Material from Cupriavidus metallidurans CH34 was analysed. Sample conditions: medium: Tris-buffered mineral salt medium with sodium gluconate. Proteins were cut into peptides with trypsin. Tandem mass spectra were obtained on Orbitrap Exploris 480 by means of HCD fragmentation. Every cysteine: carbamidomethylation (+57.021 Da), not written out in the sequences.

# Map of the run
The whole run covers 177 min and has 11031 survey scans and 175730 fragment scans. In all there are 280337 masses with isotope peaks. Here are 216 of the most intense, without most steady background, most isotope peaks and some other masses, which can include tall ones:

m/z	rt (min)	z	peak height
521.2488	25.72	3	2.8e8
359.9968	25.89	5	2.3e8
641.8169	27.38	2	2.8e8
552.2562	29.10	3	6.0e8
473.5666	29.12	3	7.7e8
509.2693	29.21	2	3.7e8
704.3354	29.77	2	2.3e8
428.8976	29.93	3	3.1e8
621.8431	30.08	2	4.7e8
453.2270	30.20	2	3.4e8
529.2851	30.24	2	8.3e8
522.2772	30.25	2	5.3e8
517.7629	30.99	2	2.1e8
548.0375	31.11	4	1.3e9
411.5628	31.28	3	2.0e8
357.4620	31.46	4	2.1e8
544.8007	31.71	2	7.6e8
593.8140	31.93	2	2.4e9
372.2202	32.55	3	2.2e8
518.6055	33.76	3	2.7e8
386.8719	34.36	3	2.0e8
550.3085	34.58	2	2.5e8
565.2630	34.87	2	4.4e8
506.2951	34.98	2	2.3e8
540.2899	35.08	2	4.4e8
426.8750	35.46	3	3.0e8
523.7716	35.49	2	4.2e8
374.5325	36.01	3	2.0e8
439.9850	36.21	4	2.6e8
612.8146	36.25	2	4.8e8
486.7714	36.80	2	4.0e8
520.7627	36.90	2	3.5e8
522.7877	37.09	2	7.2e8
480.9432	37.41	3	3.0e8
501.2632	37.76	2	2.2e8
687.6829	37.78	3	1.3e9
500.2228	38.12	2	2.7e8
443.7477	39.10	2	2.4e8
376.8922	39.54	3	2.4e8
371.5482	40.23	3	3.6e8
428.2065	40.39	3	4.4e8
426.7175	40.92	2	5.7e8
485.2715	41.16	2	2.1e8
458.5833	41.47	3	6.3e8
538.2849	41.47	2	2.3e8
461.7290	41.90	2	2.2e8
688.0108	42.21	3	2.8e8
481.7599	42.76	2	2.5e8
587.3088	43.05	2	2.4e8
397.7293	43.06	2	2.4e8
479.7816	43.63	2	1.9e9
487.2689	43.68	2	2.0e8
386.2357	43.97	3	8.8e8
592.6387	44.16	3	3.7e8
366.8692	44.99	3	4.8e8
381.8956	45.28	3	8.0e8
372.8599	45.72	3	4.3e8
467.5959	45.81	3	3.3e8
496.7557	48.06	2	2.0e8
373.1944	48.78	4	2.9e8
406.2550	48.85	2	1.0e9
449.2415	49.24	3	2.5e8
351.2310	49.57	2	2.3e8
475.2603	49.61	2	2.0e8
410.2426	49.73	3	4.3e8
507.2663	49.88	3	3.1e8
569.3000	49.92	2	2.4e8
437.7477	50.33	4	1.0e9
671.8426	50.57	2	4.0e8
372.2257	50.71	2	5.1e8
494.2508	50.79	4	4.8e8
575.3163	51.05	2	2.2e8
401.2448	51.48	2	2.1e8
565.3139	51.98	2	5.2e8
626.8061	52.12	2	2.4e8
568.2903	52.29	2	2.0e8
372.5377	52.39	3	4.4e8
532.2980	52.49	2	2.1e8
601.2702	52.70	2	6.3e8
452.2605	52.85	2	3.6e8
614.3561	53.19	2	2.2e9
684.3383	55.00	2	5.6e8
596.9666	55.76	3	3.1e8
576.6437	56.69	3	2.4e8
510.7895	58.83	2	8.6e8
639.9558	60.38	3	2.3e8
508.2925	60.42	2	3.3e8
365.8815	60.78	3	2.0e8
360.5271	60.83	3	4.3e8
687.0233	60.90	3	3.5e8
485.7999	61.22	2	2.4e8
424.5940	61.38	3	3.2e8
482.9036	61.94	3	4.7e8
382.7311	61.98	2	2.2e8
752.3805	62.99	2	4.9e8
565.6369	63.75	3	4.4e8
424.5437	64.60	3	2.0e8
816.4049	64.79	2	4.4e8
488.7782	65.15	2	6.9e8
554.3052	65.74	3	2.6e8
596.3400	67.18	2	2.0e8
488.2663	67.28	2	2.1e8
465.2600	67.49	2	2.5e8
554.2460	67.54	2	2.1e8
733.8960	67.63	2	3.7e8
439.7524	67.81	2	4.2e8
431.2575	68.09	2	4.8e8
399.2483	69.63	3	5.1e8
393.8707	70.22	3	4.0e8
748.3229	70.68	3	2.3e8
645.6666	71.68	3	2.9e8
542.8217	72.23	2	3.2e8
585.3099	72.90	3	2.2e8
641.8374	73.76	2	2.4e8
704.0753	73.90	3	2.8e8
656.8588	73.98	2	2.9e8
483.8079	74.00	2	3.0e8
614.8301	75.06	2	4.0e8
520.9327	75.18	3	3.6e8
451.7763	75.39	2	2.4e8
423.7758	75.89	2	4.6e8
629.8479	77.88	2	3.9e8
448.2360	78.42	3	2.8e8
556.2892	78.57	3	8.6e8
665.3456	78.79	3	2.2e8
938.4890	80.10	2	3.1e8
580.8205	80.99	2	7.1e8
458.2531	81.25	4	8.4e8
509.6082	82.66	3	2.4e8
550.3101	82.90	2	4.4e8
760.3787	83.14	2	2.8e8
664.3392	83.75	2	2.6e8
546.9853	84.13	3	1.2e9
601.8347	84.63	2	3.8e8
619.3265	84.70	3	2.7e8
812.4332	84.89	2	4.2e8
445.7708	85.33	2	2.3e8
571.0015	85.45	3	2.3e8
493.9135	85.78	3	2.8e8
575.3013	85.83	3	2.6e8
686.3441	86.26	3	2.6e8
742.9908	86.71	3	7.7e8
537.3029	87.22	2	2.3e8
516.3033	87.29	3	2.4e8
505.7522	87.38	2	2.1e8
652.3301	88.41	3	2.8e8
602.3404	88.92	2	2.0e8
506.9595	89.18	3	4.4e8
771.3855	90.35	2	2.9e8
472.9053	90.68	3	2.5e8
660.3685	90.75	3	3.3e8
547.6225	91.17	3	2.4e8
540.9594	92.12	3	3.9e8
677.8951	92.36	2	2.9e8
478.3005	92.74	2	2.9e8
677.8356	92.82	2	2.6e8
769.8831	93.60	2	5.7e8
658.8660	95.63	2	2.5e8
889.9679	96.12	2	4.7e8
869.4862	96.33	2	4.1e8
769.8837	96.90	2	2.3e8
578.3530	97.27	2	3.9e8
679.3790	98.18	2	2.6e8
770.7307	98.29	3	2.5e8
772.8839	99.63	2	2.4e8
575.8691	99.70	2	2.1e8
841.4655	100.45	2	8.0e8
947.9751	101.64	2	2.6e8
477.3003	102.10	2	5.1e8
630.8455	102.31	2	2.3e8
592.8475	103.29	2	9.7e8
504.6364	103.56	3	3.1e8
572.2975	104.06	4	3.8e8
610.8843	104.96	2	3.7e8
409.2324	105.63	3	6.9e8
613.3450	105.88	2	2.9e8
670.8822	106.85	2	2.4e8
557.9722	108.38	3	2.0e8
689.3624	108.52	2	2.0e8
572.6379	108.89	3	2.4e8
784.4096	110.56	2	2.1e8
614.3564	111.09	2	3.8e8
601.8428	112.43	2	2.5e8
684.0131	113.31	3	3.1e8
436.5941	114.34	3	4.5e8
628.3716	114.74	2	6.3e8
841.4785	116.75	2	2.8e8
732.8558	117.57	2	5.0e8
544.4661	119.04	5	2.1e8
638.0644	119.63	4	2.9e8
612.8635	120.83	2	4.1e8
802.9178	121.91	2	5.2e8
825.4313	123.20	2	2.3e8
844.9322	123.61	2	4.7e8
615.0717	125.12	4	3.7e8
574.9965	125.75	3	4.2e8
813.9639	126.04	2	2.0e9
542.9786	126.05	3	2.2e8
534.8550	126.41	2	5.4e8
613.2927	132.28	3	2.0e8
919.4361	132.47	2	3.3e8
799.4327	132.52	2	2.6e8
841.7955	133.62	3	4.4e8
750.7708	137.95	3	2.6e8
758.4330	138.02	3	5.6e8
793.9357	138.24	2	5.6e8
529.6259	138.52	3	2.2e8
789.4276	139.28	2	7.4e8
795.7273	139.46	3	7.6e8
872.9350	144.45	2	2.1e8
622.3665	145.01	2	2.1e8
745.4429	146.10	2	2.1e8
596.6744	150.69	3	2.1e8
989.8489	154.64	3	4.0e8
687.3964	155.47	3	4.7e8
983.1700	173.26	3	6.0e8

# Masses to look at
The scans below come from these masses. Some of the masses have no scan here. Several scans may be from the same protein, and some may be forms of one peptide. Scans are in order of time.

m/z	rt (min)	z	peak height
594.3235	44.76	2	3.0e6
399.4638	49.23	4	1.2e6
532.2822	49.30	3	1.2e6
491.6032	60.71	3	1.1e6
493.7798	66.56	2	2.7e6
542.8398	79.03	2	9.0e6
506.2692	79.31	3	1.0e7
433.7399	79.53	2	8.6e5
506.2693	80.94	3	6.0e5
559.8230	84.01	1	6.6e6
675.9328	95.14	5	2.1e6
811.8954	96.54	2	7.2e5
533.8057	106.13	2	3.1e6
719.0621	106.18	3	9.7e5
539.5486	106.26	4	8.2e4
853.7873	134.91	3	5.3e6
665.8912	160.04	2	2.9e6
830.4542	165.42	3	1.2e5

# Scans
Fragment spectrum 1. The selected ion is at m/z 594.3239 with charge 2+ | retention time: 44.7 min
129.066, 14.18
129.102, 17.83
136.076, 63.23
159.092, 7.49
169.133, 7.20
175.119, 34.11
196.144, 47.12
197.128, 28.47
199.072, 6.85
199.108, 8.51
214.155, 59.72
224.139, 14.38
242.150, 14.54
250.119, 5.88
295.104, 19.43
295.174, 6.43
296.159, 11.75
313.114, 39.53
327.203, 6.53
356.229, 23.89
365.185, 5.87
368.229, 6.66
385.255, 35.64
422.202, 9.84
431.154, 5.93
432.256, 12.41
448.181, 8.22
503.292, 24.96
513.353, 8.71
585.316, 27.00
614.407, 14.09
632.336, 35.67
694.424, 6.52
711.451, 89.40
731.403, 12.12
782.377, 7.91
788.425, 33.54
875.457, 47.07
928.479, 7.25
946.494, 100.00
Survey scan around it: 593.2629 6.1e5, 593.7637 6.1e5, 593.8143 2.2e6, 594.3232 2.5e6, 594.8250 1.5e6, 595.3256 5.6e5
Call: QIASGVEAGLSR (prob. 99%)
From: Two component transcriptional regulator, winged helix family (phhR, Q1LHG9)
Identified fragments: 946.494: y10; 214.155: a2; 875.457: y9; 632.336: y6; 175.119: y1; 788.425: y8; 585.316: precursor-18^2; 503.292: y5; 242.150: b2; 224.139: b2-18; 129.066: AG internal; 432.256: y4; 731.403: y7; 296.159: b3-17; 928.479: y10-18; 295.174: b3-18

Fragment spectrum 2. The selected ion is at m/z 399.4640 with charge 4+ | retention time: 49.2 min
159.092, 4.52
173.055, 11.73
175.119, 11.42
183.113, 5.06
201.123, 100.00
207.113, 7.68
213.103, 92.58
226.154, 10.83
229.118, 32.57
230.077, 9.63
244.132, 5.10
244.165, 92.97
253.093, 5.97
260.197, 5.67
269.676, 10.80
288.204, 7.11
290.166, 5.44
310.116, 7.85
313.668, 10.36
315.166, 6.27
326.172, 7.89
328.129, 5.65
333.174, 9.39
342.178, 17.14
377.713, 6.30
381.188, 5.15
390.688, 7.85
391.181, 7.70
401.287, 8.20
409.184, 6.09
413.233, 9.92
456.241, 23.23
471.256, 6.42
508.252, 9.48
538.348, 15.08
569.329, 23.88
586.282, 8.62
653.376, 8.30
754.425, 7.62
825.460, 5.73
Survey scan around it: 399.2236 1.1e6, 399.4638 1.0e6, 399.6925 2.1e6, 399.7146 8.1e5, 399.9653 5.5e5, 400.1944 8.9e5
Call: VVHDGVYATDHLLR (prob. 99%)
From: Two component transcriptional regulator, winged helix family (phhR, Q1LHG9)
Identified fragments: 538.348: y4; 175.119: y1; 269.676: y4^2; 413.233: y7^2; 508.252: b5; 653.376: y5; 401.287: y3; 754.425: y6; 288.204: y2; 377.713: y6^2; 825.460: y7

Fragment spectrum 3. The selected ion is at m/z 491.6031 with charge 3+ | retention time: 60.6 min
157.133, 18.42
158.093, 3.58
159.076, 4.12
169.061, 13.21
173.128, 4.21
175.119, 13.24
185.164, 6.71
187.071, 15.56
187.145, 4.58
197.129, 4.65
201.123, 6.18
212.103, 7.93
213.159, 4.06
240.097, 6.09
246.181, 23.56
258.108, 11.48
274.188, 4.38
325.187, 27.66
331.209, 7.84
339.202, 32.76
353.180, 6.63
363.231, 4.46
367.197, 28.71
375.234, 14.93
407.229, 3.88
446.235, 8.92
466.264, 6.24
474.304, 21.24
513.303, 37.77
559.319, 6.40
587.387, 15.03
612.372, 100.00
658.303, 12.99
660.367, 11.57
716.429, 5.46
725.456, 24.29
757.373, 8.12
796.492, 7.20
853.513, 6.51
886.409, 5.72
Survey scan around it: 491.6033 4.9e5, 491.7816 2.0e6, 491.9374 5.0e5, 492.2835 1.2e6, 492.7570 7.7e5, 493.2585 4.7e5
Call: KLEDGDVEIVTVR (prob. 99%)
From: Two component transcriptional regulator, winged helix family (phhR, Q1LHG9)
Identified fragments: 474.304: y4; 587.387: y5; 375.234: y3; 175.119: y1; 658.303: b6; 757.373: b7; 886.409: b8; 716.429: y6; 274.188: y2; 158.093: y1-17

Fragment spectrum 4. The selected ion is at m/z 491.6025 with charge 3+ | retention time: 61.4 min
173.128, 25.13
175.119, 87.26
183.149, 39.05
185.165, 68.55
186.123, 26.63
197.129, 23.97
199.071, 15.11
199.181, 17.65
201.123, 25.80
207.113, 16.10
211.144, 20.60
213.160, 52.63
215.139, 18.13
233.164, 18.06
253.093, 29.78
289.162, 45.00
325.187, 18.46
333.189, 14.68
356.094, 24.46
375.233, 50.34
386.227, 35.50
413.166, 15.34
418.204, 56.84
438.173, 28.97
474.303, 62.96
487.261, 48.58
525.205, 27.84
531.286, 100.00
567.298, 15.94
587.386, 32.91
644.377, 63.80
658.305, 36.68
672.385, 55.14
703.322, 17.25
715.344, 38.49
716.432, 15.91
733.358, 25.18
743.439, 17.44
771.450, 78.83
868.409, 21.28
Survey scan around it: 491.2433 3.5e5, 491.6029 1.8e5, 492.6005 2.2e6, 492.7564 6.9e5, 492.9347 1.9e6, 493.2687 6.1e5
The same precursor as scan 3. The peaks in common include scan 3's b6, y1, y3, y4, y5 and y6.
Call: KLEDGDVEIVTVR (prob. 99%)
From: Two component transcriptional regulator, winged helix family (phhR, Q1LHG9)
Identified fragments: 175.119: y1; 474.303: y4; 375.233: y3; 658.305: b6; 587.386: y5; 868.409: b8-18; 716.432: y6

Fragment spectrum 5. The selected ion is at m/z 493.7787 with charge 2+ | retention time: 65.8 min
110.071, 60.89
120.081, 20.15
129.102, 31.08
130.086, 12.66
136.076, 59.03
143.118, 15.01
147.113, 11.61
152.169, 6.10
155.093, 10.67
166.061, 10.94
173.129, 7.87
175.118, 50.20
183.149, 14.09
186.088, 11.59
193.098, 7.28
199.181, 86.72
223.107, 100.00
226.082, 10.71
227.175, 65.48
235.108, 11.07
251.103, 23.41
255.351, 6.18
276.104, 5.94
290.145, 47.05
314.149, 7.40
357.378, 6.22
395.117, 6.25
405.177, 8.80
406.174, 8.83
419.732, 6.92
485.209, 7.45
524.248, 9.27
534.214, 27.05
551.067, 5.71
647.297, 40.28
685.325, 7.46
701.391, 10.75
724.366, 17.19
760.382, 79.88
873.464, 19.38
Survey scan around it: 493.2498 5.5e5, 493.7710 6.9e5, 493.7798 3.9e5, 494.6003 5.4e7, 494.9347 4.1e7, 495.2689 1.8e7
Call: ILLIEDDR (prob. 99%)
From: Two component transcriptional regulator, winged helix family (phhR, Q1LHG9)
Identified fragments: 199.181: a2; 760.382: y6; 227.175: b2; 175.118: y1; 290.145: y2; 647.297: y5; 534.214: y4; 873.464: y7

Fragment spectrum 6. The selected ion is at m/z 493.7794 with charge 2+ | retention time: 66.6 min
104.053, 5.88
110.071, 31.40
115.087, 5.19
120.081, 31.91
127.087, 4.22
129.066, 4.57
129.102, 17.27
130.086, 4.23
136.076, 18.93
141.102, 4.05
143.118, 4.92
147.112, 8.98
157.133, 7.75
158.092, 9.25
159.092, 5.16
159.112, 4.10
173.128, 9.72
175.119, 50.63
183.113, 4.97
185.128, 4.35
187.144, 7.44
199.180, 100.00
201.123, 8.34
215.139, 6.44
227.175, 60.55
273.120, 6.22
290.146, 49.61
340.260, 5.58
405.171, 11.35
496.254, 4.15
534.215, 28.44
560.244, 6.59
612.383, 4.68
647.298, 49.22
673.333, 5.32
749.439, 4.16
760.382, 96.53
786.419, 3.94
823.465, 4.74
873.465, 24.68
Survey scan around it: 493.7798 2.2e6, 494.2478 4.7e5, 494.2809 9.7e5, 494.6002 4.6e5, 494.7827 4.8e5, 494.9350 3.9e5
The same precursor as scan 5. Recurring here: that scan's b2, y1, y2, y4, y5, y6 and y7.
Call: ILLIEDDR (prob. 99%)
From: Two component transcriptional regulator, winged helix family (phhR, Q1LHG9)
Identified fragments: 199.180: a2; 760.382: y6; 227.175: b2; 175.119: y1; 290.146: y2; 647.298: y5; 534.215: y4; 873.465: y7; 405.171: y3; 158.092: y1-17; 273.120: y2-17; 340.260: b3

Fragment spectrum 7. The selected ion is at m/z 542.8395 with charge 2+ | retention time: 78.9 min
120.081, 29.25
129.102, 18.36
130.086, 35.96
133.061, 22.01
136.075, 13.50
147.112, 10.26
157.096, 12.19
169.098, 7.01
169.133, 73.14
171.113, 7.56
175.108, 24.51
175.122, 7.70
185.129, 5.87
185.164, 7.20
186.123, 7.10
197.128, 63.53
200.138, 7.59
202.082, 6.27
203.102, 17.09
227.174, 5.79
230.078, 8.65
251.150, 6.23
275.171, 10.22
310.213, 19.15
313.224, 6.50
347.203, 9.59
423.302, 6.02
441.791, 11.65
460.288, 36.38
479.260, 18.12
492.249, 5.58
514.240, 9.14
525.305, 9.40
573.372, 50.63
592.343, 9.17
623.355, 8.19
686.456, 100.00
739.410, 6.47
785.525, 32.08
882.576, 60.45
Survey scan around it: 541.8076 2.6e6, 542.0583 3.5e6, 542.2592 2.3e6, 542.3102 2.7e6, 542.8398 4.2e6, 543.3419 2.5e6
Call: TTPVIILTAR (prob. 85%) / TTPVLILTAR (prob. 15%)
Leucine and isoleucine cannot be told apart here.
From: Two component transcriptional regulator, winged helix family (phhR, Q1LHG9)
Identified fragments (best match): 686.456: y6; 169.133: PV-28 internal; 197.128: PV internal; 882.576: y8; 573.372: y5; 460.288: y4; 785.525: y7; 175.108: a2; 310.213: PVI internal; 203.102: b2; 441.791: y8^2; 347.203: y3; 227.174: II internal
Likely also present: NDDFLGFGAK, charge 2, m/z 542.26; its peaks: 147.112: y1; 230.078: b2; 275.171: y3; 479.260: y5; 592.343: y6; 739.410: y7

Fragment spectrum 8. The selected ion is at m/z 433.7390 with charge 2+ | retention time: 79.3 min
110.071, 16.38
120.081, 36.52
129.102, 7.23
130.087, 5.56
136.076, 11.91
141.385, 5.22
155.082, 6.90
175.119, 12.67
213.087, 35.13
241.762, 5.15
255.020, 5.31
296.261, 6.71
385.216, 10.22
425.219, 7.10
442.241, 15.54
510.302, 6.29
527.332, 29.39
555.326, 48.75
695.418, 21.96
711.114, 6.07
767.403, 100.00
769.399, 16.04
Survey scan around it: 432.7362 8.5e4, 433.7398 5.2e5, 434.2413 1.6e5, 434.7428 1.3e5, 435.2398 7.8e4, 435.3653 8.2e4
Call: unknown

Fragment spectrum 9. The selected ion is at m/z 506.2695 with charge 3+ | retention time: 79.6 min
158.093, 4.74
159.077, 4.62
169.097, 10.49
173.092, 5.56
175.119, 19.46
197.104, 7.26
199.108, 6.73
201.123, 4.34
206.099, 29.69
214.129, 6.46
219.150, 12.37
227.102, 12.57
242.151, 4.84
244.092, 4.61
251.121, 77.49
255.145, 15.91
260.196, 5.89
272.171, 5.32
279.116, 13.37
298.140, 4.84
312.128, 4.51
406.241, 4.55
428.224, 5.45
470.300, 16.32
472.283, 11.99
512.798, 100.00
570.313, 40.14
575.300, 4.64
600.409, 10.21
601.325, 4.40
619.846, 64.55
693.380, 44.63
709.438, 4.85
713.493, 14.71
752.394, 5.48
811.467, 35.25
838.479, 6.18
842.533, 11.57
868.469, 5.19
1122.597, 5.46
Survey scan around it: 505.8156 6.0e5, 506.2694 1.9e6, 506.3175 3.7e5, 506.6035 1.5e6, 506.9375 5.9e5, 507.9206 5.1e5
Call: MFVDGRPLELSPR (prob. 99%)
From: Two component transcriptional regulator, winged helix family (phhR, Q1LHG9)
Identified fragments: 512.798: y9^2; 251.121: a2; 619.846: y11^2; 693.380: y12^2; 570.313: y10^2; 811.467: y7; 175.119: y1; 255.145: y2-17; 279.116: b2; 472.283: y4; 214.129: GR internal; 1122.597: y10-17; 428.224: VDGR internal; 272.171: y2; 158.093: y1-17; 406.241: y7^2; 601.325: y5; 201.123: LS internal

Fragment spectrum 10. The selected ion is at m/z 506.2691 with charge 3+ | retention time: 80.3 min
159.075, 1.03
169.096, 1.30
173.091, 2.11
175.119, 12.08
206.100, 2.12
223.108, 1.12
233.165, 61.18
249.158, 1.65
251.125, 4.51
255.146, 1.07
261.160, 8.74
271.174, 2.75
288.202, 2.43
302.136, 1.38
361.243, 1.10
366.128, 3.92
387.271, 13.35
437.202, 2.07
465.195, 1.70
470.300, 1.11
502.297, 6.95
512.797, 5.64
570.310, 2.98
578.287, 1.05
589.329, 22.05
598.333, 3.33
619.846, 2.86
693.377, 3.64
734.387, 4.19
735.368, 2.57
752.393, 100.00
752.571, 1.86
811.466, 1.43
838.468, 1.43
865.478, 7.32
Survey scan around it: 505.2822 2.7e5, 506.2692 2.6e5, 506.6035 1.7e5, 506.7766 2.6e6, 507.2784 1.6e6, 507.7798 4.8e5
Same precursor as scan 9. Recurring here: scan 9's y1, y7, y9^2, y10^2, y11^2 and y12^2.
Call: MFVDGRPLELSPR (prob. 90%)
From: Two component transcriptional regulator, winged helix family (phhR, Q1LHG9)
Identified fragments: 175.119: y1; 512.797: y9^2; 693.377: y12^2; 570.310: y10^2; 619.846: y11^2; 811.466: y7; 255.146: y2-17
Likely also present: FIYSDVLR, charge 2, m/z 506.78; its peaks: 261.160: b2; 288.202: y2; 387.271: y3; 502.297: y4; 589.329: y5; 752.393: y6; 865.478: y7

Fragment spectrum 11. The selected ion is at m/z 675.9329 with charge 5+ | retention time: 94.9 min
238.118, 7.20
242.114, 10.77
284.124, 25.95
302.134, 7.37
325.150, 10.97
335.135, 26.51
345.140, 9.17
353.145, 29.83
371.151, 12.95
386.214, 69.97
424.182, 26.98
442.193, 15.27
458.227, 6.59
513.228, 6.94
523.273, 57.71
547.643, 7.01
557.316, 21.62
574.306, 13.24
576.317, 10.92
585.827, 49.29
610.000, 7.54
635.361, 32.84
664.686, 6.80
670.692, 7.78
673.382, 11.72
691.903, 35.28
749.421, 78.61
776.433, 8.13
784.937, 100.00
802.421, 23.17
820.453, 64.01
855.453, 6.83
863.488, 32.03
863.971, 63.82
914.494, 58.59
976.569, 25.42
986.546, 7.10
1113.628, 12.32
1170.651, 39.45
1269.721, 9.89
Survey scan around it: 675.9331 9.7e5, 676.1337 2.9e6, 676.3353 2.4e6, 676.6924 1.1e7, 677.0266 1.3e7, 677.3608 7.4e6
Call: AQLQDHLATFAHPAGEGGDTVGDTAIEVYVHR (prob. 60%)
From: Two component transcriptional regulator, winged helix family (phhR, Q1LHG9), if the peptide is right
Identified fragments: 802.421: y6; 574.306: y4; 673.382: y5; 986.546: y8

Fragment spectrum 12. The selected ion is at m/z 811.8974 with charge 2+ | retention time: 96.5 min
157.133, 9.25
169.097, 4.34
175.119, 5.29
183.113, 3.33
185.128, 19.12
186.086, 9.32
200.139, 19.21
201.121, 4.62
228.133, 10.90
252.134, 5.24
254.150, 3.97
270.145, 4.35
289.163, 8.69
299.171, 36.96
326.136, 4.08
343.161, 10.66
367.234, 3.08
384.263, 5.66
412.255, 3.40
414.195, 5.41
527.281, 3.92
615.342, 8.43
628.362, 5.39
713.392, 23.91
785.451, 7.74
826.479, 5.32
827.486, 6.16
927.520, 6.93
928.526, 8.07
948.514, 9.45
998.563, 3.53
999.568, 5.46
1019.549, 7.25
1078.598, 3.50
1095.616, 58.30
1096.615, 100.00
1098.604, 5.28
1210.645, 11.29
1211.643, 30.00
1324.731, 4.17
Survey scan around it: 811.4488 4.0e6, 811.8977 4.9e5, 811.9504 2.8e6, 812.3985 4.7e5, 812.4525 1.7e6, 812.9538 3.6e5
Call: no reliable match

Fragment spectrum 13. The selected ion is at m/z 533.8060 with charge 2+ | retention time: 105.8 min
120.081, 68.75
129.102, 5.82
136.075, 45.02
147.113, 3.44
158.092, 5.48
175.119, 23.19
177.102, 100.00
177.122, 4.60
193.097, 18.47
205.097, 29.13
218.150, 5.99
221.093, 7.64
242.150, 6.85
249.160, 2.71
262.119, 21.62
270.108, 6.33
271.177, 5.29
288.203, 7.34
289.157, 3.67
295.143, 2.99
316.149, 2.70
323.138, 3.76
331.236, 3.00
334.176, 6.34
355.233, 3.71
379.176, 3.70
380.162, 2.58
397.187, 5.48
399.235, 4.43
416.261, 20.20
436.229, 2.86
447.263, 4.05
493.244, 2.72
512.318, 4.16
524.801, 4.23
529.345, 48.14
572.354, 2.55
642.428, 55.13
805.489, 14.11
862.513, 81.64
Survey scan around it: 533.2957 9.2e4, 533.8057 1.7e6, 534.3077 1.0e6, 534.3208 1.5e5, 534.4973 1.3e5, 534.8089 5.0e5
Call: GFGYLLQIR (prob. 99%)
From: Two component transcriptional regulator, winged helix family (phhR, Q1LHG9)
Identified fragments: 177.102: a2; 862.513: y7; 120.081: imm(F); 642.428: y5; 529.345: y4; 136.075: imm(Y); 205.097: b2; 175.119: y1; 262.119: b3; 416.261: y3; 193.097: GY-28 internal; 805.489: y6; 221.093: GY internal; 288.203: y2; 242.150: LQ internal; 334.176: GYL internal; 158.092: y1-17; 271.177: y2-17; 399.235: y3-17; 524.801: precursor-18^2; 512.318: y4-17; 447.263: GYLL internal; 355.233: LLQ internal

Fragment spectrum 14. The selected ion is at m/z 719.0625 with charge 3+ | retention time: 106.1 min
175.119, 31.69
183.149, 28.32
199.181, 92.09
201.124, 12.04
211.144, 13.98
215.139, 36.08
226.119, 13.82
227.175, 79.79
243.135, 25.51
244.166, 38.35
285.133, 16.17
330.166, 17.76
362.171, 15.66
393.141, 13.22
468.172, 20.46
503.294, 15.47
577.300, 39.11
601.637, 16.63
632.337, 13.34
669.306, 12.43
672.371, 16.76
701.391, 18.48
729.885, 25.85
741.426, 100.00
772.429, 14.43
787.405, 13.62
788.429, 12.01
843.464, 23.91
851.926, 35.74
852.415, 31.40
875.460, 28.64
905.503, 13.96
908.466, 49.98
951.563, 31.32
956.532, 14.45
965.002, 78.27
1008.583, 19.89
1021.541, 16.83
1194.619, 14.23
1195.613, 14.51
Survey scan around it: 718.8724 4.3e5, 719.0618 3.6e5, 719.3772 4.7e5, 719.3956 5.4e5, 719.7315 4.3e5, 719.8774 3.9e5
Compared with scan 1, this peptide measures about 967.53 Da heavier. Recurring here: scan 1's y1, y5, y6, y8 and y9.
Call: ILLIEDDRQIASGVEAGLSR (prob. 99%)
From: Two component transcriptional regulator, winged helix family (phhR, Q1LHG9)
Identified fragments: 199.181: a2; 227.175: b2; 965.002: y18^2; 908.466: y17^2; 215.139: IE-28 internal; 851.926: y16^2; 175.119: y1; 875.460: y9; 729.885: y14^2; 243.135: IE internal; 1021.541: y19^2; 672.371: y13^2; 503.294: y5; 787.405: y15^2; 632.337: y6; 201.124: LS internal; 788.429: y8

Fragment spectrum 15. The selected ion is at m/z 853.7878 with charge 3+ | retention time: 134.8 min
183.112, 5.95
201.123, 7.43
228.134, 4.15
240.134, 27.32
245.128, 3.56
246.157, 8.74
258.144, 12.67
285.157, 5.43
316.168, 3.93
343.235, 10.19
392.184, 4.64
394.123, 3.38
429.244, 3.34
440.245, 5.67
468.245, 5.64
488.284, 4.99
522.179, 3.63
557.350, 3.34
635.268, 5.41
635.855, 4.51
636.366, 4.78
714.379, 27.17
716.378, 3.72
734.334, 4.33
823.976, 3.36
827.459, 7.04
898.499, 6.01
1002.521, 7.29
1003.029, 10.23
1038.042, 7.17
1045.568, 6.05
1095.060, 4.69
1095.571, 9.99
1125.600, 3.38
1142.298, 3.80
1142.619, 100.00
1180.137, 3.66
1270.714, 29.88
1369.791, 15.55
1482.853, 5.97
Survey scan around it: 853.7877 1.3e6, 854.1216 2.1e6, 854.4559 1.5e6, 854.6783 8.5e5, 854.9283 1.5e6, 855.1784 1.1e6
Call: LSGLNAGADDYLVKPFALPELEAR (prob. 99%)
From: Two component transcriptional regulator, winged helix family (phhR, Q1LHG9)
Identified fragments: 1142.619: y10; 1270.714: y11; 240.134: b3-18; 714.379: y6; 1369.791: y12; 258.144: b3; 1003.029: y18^2 iso1; 246.157: y2; 201.123: b2; 1002.521: y18^2; 1038.042: y19^2; 827.459: y7; 1045.568: y9; 898.499: y8; 1482.853: y13; 183.112: b2-18; 468.245: b5-17; 285.157: GLN internal; 488.284: y4; 1095.060: y20^2; 392.184: DYL internal; 635.855: y11^2; 228.134: LN internal; 316.168: PFA internal; 1180.137: y22^2; 245.128: PF internal; 1125.600: y10-17; 394.123: DDY internal

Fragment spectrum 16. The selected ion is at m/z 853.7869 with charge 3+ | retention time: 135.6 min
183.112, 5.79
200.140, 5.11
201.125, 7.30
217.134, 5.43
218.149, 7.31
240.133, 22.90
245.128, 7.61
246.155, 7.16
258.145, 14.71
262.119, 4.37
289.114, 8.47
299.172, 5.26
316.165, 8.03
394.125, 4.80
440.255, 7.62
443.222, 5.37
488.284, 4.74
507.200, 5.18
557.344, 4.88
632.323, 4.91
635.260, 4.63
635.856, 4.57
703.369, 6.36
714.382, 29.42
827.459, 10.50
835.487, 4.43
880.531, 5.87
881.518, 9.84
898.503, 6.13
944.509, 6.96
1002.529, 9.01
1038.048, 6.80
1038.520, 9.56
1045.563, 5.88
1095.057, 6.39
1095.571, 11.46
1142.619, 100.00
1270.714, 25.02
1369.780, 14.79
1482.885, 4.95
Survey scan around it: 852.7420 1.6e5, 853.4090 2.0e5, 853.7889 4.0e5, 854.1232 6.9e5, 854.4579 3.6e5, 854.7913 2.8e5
Same precursor as scan 15. The peaks in common include scan 15's y10, y11, y11^2, y12, y13, y18^2, y19^2 and y20^2.
Call: LSGLNAGADDYLVKPFALPELEAR (prob. 99%)
From: Two component transcriptional regulator, winged helix family (phhR, Q1LHG9)
Identified fragments: 1142.619: y10; 714.382: y6; 1270.714: y11; 240.133: b3-18; 1369.780: y12; 258.145: b3; 827.459: y7; 1002.529: y18^2; 316.165: PFA internal; 245.128: PF internal; 201.125: b2; 246.155: y2; 1038.048: y19^2; 1095.057: y20^2; 898.503: y8; 1045.563: y9; 183.112: b2-18; 217.134: PF-28 internal; 299.172: LNA internal; 1482.885: y13; 394.125: DDY internal; 488.284: y4; 635.856: y11^2

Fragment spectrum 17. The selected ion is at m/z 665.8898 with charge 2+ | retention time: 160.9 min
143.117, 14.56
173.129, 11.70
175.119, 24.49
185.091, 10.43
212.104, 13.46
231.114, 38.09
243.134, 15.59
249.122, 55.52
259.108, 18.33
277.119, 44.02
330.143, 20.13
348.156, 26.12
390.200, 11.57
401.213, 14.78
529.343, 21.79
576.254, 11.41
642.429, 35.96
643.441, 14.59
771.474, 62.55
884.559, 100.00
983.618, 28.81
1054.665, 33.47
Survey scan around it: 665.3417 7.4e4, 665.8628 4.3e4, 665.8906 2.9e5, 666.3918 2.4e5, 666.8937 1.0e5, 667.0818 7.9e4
Call: EFAVLELLLQR (prob. 99%)
From: Two component transcriptional regulator, winged helix family (phhR, Q1LHG9)
Identified fragments: 884.559: y7; 771.474: y6; 249.122: a2; 277.119: b2; 642.429: y5; 1054.665: y9; 983.618: y8; 348.156: b3; 175.119: y1; 529.343: y4; 330.143: b3-18; 259.108: b2-18; 243.134: LE internal

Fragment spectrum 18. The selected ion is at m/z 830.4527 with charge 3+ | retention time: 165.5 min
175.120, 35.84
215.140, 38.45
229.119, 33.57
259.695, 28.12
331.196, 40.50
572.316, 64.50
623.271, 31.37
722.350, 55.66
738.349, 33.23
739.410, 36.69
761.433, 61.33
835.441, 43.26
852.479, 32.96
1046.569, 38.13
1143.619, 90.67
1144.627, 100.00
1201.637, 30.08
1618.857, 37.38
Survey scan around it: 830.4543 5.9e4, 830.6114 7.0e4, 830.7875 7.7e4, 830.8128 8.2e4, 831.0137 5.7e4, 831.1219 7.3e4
Call: EQHDLVILDLGLPGIDGMTLLAR (prob. 90%)
From: Two component transcriptional regulator, winged helix family (phhR, Q1LHG9)
Identified fragments: 1144.627: y11 iso1; 1143.619: y11; 572.316: y11^2; 761.433: y7; 722.350: b6; 835.441: b7; 215.140: TL internal; 1046.569: y10; 175.120: y1; 229.119: DL internal; 623.271: b5

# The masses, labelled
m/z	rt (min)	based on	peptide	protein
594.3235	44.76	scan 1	QIASGVEAGLSR	phhR
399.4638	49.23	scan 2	VVHDGVYATDHLLR	phhR
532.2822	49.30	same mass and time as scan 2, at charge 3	VVHDGVYATDHLLR	phhR
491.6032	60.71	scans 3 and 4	KLEDGDVEIVTVR	phhR
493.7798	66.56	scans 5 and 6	ILLIEDDR	phhR
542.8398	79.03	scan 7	TTPVIILTAR	phhR
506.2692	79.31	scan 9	MFVDGRPLELSPR	phhR
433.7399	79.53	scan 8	unassigned	-
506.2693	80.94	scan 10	MFVDGRPLELSPR	phhR
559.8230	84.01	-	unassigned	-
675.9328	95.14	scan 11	AQLQDHLATFAHPAGEGGDTVGDTAIEVYVHR (uncertain)	phhR, if the peptide is right
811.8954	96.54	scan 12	unassigned	-
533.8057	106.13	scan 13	GFGYLLQIR	phhR
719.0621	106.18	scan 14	ILLIEDDRQIASGVEAGLSR	phhR
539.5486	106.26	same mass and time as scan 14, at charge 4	ILLIEDDRQIASGVEAGLSR	phhR
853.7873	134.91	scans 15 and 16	LSGLNAGADDYLVKPFALPELEAR	phhR
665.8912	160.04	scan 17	EFAVLELLLQR	phhR
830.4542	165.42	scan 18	EQHDLVILDLGLPGIDGMTLLAR	phhR

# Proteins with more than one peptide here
- Scans 1, 2, 3, 4, 5, 6, 7, 9, 10, 13, 14, 15, 16, 17 and 18: 11 peptides of Two component transcriptional regulator, winged helix family (phhR, Q1LHG9). These scans cover residues 3-22, 29-65, 72-81, 88-111, 144-167 and 210-231 of its 234 residues. Scan 11 may belong here too.